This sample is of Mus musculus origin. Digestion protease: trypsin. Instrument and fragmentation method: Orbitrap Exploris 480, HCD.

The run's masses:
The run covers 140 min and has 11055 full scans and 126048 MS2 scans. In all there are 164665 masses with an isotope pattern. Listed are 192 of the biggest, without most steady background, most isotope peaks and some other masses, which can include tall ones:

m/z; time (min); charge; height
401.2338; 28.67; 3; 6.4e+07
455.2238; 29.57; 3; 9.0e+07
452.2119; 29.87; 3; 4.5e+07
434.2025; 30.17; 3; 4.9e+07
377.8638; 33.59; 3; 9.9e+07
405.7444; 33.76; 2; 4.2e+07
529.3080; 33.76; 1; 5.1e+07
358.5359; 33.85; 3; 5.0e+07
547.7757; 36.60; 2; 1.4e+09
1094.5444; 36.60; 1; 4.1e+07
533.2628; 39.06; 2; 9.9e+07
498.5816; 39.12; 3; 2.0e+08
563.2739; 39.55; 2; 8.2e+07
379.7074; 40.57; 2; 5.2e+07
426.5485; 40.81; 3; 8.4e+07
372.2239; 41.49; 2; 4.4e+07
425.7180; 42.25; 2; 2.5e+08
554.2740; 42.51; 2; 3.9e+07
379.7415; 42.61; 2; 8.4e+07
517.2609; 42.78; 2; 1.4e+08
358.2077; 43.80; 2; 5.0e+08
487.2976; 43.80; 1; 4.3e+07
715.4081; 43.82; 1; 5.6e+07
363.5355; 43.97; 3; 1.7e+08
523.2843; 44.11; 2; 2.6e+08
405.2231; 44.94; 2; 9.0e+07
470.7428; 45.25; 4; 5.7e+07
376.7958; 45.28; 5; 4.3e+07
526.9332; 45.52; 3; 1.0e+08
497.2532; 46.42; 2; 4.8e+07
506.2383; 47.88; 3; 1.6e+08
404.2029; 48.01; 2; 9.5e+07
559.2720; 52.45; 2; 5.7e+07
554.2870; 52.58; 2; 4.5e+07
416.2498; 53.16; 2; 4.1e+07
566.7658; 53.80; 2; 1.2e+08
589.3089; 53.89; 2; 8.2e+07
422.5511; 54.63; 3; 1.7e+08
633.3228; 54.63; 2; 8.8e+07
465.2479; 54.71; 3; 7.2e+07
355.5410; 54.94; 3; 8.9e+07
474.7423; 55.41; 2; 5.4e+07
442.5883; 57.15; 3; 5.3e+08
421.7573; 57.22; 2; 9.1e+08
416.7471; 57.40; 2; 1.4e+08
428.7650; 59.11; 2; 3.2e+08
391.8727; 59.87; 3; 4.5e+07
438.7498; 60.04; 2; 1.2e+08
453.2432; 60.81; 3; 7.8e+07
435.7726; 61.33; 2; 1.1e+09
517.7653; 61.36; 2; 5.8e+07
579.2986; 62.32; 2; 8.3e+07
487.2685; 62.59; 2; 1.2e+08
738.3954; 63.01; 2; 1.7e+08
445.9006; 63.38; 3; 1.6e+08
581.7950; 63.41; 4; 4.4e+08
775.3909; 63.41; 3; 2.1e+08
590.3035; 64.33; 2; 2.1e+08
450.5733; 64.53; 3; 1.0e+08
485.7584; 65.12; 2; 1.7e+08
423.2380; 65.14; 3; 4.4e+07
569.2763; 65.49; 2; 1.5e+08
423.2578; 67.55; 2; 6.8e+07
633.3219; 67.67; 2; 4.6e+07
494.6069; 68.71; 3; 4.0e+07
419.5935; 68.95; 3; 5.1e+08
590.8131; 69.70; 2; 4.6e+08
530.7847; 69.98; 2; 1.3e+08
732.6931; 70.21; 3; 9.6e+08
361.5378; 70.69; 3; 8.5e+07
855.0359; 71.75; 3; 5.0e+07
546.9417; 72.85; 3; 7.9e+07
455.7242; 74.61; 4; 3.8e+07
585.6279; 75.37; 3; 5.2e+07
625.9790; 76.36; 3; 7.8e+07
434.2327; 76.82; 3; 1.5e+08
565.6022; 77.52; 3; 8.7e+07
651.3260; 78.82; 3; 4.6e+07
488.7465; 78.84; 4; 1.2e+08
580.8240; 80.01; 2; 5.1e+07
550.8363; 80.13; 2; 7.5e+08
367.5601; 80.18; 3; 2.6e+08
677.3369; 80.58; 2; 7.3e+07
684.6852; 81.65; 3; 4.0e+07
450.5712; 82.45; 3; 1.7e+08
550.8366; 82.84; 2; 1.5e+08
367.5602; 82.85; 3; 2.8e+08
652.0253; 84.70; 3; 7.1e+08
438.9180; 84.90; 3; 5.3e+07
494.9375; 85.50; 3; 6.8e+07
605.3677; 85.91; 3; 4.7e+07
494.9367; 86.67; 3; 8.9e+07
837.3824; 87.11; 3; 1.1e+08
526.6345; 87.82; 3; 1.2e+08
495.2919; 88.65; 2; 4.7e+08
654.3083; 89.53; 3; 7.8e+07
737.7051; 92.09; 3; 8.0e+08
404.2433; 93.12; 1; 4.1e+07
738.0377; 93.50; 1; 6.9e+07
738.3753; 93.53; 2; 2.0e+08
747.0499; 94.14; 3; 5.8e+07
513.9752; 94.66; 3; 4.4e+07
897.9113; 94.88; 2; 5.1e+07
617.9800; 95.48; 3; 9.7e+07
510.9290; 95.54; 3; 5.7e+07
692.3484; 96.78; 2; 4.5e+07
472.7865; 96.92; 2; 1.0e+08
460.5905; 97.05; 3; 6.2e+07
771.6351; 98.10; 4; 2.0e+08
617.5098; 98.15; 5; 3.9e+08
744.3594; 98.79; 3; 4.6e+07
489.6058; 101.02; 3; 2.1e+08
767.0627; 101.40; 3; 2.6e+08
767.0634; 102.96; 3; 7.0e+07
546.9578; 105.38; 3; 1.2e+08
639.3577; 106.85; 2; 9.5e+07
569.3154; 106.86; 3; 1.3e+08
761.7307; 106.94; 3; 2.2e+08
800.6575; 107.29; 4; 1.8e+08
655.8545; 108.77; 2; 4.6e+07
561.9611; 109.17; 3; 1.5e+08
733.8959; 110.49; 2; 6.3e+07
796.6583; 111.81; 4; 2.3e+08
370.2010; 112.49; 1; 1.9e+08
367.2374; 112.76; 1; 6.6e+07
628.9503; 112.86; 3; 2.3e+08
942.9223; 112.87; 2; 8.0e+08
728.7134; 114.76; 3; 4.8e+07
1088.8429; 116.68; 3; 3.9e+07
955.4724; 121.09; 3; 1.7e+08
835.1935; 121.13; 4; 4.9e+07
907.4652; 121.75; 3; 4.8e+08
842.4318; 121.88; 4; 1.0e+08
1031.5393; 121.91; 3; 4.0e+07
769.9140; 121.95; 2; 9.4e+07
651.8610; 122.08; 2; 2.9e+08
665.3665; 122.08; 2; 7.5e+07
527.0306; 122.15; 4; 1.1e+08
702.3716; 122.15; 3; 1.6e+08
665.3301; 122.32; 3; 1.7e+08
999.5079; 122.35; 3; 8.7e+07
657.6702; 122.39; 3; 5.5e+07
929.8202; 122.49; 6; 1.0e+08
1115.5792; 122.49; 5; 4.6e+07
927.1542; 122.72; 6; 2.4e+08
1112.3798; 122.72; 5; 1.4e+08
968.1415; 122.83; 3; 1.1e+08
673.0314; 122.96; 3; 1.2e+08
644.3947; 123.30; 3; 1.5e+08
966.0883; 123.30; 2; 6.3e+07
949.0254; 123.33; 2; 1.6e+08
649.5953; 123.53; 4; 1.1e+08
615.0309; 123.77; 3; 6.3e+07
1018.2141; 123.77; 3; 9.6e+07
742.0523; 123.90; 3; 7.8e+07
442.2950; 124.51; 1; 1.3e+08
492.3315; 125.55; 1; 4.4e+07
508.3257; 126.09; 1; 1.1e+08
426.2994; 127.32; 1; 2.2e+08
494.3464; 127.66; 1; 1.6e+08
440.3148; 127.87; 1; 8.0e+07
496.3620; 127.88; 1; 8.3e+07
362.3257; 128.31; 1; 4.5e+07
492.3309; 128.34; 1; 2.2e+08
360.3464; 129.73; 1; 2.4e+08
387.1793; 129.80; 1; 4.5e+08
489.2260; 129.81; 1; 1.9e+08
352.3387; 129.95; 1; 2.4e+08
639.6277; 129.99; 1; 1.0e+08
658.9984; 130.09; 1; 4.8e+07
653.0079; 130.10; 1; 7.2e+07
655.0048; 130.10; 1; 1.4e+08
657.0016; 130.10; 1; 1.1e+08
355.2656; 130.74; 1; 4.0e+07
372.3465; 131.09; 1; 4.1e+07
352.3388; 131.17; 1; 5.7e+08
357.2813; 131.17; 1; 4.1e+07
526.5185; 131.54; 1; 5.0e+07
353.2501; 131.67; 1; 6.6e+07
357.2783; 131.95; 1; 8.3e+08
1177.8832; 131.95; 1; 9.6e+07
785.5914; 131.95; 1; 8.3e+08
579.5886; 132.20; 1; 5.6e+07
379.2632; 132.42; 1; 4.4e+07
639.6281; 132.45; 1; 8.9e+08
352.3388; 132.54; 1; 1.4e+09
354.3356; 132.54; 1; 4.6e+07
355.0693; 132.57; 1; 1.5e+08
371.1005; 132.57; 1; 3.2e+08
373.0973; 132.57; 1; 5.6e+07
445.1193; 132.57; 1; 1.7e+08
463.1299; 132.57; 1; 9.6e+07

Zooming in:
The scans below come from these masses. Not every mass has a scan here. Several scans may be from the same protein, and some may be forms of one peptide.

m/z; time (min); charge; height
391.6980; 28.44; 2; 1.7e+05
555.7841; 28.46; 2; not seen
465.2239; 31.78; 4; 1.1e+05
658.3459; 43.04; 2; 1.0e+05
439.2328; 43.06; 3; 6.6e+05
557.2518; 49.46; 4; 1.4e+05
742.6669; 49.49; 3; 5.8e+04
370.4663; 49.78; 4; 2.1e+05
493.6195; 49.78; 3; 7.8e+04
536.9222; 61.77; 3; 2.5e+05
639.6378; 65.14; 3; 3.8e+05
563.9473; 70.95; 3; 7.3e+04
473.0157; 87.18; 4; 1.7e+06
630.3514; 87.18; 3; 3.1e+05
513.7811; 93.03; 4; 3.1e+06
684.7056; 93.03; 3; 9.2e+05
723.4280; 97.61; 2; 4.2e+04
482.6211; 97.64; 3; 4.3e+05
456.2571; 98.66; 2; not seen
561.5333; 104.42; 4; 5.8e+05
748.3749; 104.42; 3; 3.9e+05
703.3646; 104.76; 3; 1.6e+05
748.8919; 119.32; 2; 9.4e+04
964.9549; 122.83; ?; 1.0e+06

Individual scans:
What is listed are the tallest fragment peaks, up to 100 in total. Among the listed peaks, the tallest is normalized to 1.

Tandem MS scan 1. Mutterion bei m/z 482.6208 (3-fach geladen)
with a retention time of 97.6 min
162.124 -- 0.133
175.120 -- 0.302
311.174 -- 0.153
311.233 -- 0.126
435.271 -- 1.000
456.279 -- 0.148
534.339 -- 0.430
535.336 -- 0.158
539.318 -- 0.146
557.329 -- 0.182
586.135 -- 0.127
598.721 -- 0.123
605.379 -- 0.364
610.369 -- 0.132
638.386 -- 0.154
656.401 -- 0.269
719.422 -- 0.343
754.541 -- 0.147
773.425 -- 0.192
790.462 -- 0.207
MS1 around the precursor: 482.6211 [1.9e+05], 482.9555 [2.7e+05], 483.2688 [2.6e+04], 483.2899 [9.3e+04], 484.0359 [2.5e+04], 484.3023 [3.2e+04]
Assignments:
mz,ion
435.271,y3
534.339,y4
605.379,y5
719.422,y6
175.120,y1
656.401,b6
790.462,y7
773.425,y7-NH3
557.329,b5
638.386,b6-H2O
456.279,b4
539.318,b5-H2O
Call: KDIVTVANAVFLR
How sure: confident, 99%
From: Glia-derived nexin (Serpine2, Q07235)

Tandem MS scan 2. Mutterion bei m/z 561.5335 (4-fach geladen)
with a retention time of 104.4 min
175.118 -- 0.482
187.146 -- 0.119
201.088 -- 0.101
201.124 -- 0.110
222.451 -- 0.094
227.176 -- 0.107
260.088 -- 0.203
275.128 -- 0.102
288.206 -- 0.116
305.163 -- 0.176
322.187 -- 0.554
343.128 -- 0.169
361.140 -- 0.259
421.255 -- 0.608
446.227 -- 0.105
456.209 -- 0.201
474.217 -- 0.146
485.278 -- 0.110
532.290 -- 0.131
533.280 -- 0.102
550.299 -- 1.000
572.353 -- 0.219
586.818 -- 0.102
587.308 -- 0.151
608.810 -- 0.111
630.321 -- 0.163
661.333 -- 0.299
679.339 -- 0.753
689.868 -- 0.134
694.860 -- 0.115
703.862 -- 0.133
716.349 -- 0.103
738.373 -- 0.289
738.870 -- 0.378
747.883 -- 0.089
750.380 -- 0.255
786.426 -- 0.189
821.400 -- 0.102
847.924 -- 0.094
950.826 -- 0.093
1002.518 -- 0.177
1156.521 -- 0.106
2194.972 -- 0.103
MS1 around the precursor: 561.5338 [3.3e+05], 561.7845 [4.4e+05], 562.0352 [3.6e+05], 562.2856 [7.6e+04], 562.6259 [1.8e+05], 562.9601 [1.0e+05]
Assignments:
mz,ion
550.299,y4
679.339,y5
421.255,y3
322.187,y2
175.118,y1
738.870,b14-H2O²⁺ 13C
661.333,y5-H2O
738.373,b14-H2O²⁺
361.140,b4
750.380,y6
260.088,b3
456.209,b5-H2O
305.163,y2-NH3
343.128,b4-H2O
630.321,b12²⁺
587.308,b6
474.217,b5
703.862,b13²⁺
532.290,y4-H2O
694.860,b13-H2O²⁺
227.176,int. LL
1156.521,y10
446.227,a5
533.280,y4-NH3
201.088,int. AE
Call: SGDTLLLLHHGDFSAEEVFR
How sure: confident, 99%
From: Transmembrane protein 43 (Tmem43, Q9DBS1)

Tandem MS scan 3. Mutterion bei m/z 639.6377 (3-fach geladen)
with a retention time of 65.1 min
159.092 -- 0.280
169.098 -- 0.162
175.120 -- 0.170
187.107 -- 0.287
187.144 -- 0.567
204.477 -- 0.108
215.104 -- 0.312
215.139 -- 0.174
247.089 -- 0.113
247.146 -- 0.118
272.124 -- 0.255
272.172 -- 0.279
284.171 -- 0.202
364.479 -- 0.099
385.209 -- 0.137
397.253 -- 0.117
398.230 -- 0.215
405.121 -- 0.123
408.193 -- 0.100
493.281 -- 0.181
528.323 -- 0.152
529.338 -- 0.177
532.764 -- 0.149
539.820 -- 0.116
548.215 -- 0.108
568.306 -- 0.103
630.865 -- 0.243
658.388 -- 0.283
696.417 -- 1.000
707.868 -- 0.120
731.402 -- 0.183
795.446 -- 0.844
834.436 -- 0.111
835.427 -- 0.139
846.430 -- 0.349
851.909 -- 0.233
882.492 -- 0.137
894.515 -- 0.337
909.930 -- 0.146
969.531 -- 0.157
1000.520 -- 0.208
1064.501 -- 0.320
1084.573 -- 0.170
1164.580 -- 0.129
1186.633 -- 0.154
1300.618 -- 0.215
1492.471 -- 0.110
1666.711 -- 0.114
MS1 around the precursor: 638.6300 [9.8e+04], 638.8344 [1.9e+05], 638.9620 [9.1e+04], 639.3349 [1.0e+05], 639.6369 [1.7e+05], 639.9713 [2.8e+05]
Assignments:
mz,ion
696.417,y6
215.104,b2
187.107,a2
159.092,Imm-W
851.909,y15²⁺
1300.618,y11
1084.573,y9
969.531,y8
528.323,y4
882.492,y7
Call: VDSSDIDTDSWPAPQRK
How sure: fairly confident, 90%
From: C-type lectin domain family 4, member a3 (Clec4a3, Q8JZX6)

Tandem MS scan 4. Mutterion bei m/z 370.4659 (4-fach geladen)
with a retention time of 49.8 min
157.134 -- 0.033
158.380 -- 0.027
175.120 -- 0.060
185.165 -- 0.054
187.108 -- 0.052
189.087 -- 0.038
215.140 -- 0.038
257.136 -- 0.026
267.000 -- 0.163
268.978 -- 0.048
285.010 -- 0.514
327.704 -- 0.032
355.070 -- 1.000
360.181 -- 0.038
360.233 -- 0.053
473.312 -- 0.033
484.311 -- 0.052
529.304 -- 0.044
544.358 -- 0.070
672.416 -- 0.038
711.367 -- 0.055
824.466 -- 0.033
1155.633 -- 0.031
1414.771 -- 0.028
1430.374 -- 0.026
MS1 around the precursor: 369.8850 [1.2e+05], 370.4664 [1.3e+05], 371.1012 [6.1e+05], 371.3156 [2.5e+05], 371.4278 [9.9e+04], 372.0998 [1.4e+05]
Assignments:
mz,ion
544.358,y5
175.120,y1
185.165,a2
360.233,y3
672.416,y6
473.312,y4
Call: VLVHTDAAQALGKR
How sure: fairly confident, 90%
From: Selenocysteine lyase (Scly, Q9JLI6)

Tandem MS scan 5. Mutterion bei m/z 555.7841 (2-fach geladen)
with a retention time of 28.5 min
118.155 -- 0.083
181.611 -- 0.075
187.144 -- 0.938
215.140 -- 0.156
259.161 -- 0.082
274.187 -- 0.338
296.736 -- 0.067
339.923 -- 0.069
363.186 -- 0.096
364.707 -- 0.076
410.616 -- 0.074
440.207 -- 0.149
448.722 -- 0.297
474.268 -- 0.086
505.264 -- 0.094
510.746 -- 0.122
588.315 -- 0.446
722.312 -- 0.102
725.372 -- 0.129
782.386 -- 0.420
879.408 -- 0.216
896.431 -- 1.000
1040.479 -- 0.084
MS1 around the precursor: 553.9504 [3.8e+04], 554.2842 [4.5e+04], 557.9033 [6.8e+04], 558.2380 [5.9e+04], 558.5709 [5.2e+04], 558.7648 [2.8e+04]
Assignments:
mz,ion
896.431,y8
187.144,a2
588.315,y5
782.386,y7
274.187,y2
448.722,y8²⁺
879.408,y8-NH3
215.140,b2
440.207,y8-NH3²⁺
725.372,y6
363.186,y6²⁺
505.264,y9²⁺
474.268,y4
Call: TINGHNAEVR
How sure: confident, 99%
From: Heterogeneous nuclear ribonucleoproteins A2/B1 (Hnrnpa2b1, O88569)

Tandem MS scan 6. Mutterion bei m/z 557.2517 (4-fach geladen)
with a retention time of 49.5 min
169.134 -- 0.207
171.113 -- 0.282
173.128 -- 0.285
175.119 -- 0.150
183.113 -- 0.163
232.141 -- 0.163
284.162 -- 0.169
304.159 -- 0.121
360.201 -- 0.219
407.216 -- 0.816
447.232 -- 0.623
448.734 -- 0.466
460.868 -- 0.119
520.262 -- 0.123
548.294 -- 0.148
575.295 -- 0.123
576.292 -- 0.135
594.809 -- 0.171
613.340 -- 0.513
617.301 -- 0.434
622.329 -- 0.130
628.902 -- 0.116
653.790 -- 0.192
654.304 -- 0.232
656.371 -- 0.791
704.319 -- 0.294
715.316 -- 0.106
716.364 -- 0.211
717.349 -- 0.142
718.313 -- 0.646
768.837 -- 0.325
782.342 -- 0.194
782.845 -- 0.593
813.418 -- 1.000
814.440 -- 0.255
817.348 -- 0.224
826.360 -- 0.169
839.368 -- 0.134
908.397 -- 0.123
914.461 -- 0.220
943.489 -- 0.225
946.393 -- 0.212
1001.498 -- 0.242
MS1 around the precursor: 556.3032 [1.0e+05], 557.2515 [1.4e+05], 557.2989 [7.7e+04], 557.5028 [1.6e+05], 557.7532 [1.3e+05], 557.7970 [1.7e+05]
Assignments:
mz,ion
718.313,b11²⁺
447.232,y4
782.845,b12²⁺
817.348,b13-H2O²⁺
360.201,y3
653.790,b10²⁺
826.360,b13²⁺
232.141,y2
175.119,y1
575.295,y5
Call: ARQEFEERMEEESQSQGR
How sure: fairly confident, 90%
From: Structural maintenance of chromosomes protein 1A (Smc1a, Q9CU62)

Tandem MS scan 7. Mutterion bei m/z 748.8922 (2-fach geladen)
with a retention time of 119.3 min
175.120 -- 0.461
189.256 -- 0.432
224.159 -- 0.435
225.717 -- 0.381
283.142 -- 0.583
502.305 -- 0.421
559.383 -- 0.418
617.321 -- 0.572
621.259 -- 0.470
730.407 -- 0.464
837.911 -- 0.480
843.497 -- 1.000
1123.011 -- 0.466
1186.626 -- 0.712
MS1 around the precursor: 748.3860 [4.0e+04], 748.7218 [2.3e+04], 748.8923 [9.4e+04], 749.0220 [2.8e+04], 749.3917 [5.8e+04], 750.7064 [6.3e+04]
Assignments:
mz,ion
843.497,y7
1186.626,y10
283.142,a2
617.321,y5
730.407,y6
175.120,y1
502.305,y4
Call: FYTNQLLDVLDR
How sure: confident, 99%
From: Interferon regulatory factor 5 (Irf5, P56477)

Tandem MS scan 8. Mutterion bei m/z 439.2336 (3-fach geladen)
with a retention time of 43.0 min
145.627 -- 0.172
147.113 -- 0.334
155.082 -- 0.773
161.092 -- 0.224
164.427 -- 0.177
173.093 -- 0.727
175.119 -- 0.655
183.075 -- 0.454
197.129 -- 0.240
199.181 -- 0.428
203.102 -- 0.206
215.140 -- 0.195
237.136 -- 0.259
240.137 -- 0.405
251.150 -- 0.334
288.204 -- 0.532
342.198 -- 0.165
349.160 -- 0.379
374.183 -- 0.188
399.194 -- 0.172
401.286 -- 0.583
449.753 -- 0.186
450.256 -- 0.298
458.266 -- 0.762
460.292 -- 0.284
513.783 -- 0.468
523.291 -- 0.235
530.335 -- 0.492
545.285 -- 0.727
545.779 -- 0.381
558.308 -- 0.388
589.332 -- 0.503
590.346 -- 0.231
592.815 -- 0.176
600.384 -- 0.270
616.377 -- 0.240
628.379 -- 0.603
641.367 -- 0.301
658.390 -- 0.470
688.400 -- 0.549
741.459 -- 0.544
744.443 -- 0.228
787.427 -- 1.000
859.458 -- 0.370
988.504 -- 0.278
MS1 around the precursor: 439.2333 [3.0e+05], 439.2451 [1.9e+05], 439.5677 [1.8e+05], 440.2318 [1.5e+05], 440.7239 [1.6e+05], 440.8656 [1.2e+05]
Assignments:
mz,ion
787.427,y6
458.266,y7²⁺
173.093,a2
175.119,y1
401.286,y3
288.204,y2
530.335,y4
658.390,y5
513.783,y8-H2O²⁺
183.075,b2-H2O
558.308,y9²⁺
641.367,y5-NH3
449.753,y7-NH3²⁺
Call: EAAEKEQELLR
How sure: confident, 99%
From: Guanylate-binding protein 7 (Gbp7, Q91Z40)

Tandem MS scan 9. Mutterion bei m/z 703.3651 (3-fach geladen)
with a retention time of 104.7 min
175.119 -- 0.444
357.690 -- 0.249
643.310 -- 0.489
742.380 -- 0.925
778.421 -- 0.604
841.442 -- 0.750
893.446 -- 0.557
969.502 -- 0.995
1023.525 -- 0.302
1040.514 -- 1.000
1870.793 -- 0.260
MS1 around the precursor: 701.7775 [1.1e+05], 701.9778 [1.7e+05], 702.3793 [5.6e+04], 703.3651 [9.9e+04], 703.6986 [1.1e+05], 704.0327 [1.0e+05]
Assignments:
mz,ion
1040.514,y8
969.502,b8
742.380,b6
841.442,b7
778.421,y6
893.446,y7
643.310,b5
175.119,y1
Call: LERDEVVQVFDTNQFIR
How sure: confident, 99%
From: Interferon regulatory factor 8 (Irf8, P23611)

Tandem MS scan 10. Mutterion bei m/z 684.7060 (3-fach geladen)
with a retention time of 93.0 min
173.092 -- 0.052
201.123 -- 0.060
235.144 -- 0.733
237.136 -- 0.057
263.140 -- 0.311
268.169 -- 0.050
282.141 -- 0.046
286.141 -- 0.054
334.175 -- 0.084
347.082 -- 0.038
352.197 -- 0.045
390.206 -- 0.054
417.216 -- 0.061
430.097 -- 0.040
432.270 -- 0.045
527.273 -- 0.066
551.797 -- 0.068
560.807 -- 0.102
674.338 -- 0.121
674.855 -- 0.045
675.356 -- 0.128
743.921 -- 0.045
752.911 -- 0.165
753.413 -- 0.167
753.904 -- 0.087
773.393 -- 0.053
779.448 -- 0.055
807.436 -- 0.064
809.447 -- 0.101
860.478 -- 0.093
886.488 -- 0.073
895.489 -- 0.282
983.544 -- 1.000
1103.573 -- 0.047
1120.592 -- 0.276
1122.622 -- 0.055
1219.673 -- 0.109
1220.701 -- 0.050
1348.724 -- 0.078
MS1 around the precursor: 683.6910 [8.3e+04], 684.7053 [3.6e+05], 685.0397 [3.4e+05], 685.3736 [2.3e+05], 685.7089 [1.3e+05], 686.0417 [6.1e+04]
Assignments:
mz,ion
983.544,y8
235.144,a2
263.140,b2
895.489,y16²⁺
1120.592,y9
753.413,y13²⁺ 13C
752.911,y13²⁺
674.338,y5
1219.673,y10
560.807,y9²⁺
809.447,y14²⁺
334.175,b3
1348.724,y11
886.488,y7
551.797,y9-H2O²⁺
527.273,y4
417.216,b4-H2O
237.136,int. VH
390.206,y3
286.141,int. GVE
773.393,y6
173.092,int. AT
1103.573,y9-NH3
674.855,y11²⁺
Call: YVATLGVEVHPLVFHTNR
How sure: confident, 99%
From: GTP-binding nuclear protein Ran (Ran, P62827)

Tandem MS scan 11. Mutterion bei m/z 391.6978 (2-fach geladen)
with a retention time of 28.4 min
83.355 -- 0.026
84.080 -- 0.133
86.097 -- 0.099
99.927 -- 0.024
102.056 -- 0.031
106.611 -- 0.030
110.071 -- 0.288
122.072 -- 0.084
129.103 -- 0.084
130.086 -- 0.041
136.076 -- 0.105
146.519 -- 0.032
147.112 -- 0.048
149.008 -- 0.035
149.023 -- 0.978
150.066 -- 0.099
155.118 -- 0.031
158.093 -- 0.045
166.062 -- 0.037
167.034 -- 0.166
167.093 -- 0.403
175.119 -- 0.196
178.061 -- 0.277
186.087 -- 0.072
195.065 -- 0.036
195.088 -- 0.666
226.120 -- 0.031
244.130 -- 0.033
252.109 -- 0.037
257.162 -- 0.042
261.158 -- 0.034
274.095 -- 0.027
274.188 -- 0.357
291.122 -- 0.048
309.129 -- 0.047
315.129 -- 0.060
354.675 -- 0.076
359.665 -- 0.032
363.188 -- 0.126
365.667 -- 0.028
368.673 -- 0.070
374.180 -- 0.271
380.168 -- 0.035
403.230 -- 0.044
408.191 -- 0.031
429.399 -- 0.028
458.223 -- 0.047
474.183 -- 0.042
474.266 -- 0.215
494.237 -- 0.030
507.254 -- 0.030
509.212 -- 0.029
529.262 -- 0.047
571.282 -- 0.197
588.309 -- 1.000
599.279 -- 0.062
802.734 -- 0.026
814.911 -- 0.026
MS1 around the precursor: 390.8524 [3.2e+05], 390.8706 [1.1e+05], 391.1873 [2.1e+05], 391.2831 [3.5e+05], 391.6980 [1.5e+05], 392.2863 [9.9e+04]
Relative to scan 5, the neutral mass is about 328.17 Da lighter. Shared peaks include scan 5's y2, y4, y5 and y6²⁺.
Assignments:
mz,ion
588.309,y5
195.088,b2
167.093,a2
274.188,y2
110.071,Imm-H
474.266,y4
571.282,y5-NH3
175.119,y1
363.188,y6²⁺
354.675,y6-NH3²⁺
186.087,int. NA
315.129,int. NAE
291.122,b3-H2O
309.129,b3
158.093,y1-NH3
403.230,y3
257.162,y2-NH3
252.109,int. HN
380.168,b4
102.056,Imm-E
509.212,b5
Call: GHNAEVR
How sure: confident, 99%
From: Heterogeneous nuclear ribonucleoproteins A2/B1 (Hnrnpa2b1, O88569)

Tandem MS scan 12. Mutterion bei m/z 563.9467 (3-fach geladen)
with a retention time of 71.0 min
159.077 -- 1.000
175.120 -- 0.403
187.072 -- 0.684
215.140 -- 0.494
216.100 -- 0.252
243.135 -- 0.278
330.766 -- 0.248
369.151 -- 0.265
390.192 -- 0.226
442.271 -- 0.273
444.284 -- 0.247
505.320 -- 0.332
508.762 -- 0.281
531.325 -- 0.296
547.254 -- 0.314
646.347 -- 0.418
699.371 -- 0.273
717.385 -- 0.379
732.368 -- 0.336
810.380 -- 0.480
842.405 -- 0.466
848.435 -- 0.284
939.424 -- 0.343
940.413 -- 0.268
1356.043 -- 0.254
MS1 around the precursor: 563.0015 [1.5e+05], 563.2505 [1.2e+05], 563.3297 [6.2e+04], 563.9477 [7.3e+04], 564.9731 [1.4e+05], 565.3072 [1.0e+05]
Assignments:
mz,ion
215.140,a2
842.405,b7
646.347,y6
175.120,y1
717.385,y7
531.325,y5
848.435,y8
243.135,b2
699.371,y7-H2O
444.284,y4
Call: IERDAQEMADSLGVR
How sure: confident, 99%
From: Eukaryotic translation initiation factor 5B (Eif5b, Q05D44)

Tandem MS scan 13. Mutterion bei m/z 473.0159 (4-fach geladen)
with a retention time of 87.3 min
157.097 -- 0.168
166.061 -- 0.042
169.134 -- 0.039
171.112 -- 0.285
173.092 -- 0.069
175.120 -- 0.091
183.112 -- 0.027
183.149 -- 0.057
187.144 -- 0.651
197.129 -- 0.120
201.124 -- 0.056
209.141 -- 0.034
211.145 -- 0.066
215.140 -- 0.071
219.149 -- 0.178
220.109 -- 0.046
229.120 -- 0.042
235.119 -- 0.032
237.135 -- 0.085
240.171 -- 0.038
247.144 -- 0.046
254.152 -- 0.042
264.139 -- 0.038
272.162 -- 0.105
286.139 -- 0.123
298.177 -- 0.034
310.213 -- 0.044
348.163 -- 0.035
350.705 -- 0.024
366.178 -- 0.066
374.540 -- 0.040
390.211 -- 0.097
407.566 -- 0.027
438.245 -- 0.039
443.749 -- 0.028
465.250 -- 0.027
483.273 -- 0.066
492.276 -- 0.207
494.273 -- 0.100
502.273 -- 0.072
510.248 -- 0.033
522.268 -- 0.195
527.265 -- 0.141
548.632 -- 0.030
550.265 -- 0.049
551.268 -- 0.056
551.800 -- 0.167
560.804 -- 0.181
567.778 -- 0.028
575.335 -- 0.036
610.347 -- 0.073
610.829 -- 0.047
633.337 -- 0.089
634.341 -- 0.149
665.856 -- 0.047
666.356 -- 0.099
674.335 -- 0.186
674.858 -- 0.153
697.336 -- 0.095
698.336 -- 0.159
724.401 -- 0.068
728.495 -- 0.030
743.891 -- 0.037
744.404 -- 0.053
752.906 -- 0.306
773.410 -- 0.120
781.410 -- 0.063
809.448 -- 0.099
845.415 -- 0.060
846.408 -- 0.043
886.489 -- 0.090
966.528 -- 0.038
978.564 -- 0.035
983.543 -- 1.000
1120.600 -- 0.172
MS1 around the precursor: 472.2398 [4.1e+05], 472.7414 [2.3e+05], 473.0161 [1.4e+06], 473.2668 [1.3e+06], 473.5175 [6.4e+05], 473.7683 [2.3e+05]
Compared with scan 10, this peptide measures about 163.06 Da lighter. Recurring here: that scan's y6, y7, y8, y9, y9²⁺, y11²⁺, y13²⁺ and y14²⁺. Moved by the same mass: that scan's b3 to 171.112 (b2 here).
Assignments:
mz,ion
983.543,y8
187.144,int. TL-CO
752.906,y13²⁺
171.112,b2
492.276,y8²⁺
674.335,y5
560.804,y9²⁺
219.149,int. VF-CO
1120.600,y9
157.097,int. GV
551.800,y9-H2O²⁺
674.858,y11²⁺
527.265,y4
286.139,int. GVE
197.129,int. TL-H2O
773.410,y6
272.162,b3
809.448,y14²⁺
666.356,y11-NH3²⁺
390.211,y3
175.120,y1
886.489,y7
237.135,int. VH
610.347,y10²⁺
502.273,b10²⁺
215.140,int. TL
173.092,int. AT
724.401,y12²⁺
366.178,int. EVH
483.273,y12³⁺
211.145,int. PL
183.149,int. PL-CO
201.124,int. VE-CO
744.404,y13-NH3²⁺
665.856,y11-H2O²⁺
247.144,int. VF
310.213,int. PLV
229.120,int. VE
254.152,b3-H2O
264.139,y4²⁺
966.528,y8-NH3
743.891,y13-H2O²⁺
209.141,int. VH-CO
510.248,y4-NH3
235.119,int. HP
443.749,y7²⁺
Call: VATLGVEVHPLVFHTNR
How sure: confident, 99%
From: GTP-binding nuclear protein Ran (Ran, P62827)

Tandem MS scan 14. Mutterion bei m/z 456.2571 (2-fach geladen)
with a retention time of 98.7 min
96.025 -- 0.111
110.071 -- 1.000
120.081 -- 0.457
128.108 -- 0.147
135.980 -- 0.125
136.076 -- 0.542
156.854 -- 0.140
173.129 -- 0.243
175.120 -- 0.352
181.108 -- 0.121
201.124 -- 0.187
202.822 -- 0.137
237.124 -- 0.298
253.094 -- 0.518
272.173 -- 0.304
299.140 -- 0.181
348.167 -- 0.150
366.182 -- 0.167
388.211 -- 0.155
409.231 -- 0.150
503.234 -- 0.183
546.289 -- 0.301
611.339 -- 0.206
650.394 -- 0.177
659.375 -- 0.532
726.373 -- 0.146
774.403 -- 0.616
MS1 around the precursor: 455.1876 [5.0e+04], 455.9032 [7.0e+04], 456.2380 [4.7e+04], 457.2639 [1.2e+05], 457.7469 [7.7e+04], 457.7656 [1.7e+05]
Assignments: none
Call: unknown

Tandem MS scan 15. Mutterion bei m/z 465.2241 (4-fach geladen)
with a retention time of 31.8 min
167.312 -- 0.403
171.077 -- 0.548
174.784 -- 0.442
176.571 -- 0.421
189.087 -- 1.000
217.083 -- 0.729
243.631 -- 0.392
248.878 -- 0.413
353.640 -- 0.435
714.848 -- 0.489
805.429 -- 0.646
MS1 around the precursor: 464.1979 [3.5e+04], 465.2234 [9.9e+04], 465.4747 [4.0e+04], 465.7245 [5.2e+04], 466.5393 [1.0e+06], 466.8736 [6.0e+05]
Assignments:
mz,ion
189.087,a2
217.083,b2
805.429,y6
714.848,y11²⁺
Call: SEVNDKNHEMEEIRK
How sure: tentative, 60%
From: Structural maintenance of chromosomes protein 1A (Smc1a, Q9CU62), if the peptide is right

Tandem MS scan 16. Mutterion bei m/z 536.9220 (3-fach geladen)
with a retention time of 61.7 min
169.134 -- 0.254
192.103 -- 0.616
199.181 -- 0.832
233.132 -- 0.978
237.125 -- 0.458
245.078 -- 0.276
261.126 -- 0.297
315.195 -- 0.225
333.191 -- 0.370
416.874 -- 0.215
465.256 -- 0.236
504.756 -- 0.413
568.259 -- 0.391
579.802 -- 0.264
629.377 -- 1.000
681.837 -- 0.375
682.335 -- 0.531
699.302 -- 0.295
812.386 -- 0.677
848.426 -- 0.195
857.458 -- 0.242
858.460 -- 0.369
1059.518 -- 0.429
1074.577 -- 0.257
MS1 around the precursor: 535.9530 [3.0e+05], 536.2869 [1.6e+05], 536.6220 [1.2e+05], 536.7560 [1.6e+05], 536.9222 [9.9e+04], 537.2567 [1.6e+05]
Assignments:
mz,ion
629.377,y5
237.125,a2
1059.518,y9
333.191,y2
579.802,y10²⁺
315.195,y5²⁺
Call: YTEGVDEADPAKWK
How sure: fairly confident, 90%
From: Interferon regulatory factor 5 (Irf5, P56477)

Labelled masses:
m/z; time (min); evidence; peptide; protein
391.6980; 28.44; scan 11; GHNAEVR; Hnrnpa2b1
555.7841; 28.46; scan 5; TINGHNAEVR; Hnrnpa2b1
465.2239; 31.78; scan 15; SEVNDKNHEMEEIRK (uncertain); Smc1a, if the peptide is right
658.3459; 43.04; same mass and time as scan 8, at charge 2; EAAEKEQELLR; Gbp7
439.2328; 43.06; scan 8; EAAEKEQELLR; Gbp7
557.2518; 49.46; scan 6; ARQEFEERMEEESQSQGR; Smc1a
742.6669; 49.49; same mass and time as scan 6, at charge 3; ARQEFEERMEEESQSQGR; Smc1a
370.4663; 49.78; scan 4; VLVHTDAAQALGKR; Scly
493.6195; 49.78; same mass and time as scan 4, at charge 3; VLVHTDAAQALGKR; Scly
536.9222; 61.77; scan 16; YTEGVDEADPAKWK; Irf5
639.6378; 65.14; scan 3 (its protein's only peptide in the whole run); VDSSDIDTDSWPAPQRK; Clec4a3 (rests on one peptide)
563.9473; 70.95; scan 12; IERDAQEMADSLGVR; Eif5b
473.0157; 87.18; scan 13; VATLGVEVHPLVFHTNR; Ran
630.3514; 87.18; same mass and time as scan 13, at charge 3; VATLGVEVHPLVFHTNR; Ran
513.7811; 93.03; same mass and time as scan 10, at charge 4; YVATLGVEVHPLVFHTNR; Ran
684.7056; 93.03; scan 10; YVATLGVEVHPLVFHTNR; Ran
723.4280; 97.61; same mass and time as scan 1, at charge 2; KDIVTVANAVFLR; Serpine2
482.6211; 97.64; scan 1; KDIVTVANAVFLR; Serpine2
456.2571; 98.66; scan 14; unassigned; -
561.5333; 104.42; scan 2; SGDTLLLLHHGDFSAEEVFR; Tmem43
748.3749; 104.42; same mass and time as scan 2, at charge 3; SGDTLLLLHHGDFSAEEVFR; Tmem43
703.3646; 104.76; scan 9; LERDEVVQVFDTNQFIR; Irf8
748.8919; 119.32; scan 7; FYTNQLLDVLDR; Irf5
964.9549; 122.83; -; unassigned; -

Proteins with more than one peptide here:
- Scans 5 and 11: 2 peptides of Heterogeneous nuclear ribonucleoproteins A2/B1 (Hnrnpa2b1, O88569). These scans cover residues 176-185 of its 353 residues.
- Scans 7 and 16: 2 peptides of Interferon regulatory factor 5 (Irf5, P56477). These scans cover residues 74-87 and 311-322 of its 497 residues.
- Scans 10 and 13: 2 peptides of GTP-binding nuclear protein Ran (Ran, P62827). These scans cover residues 39-56 of its 216 residues.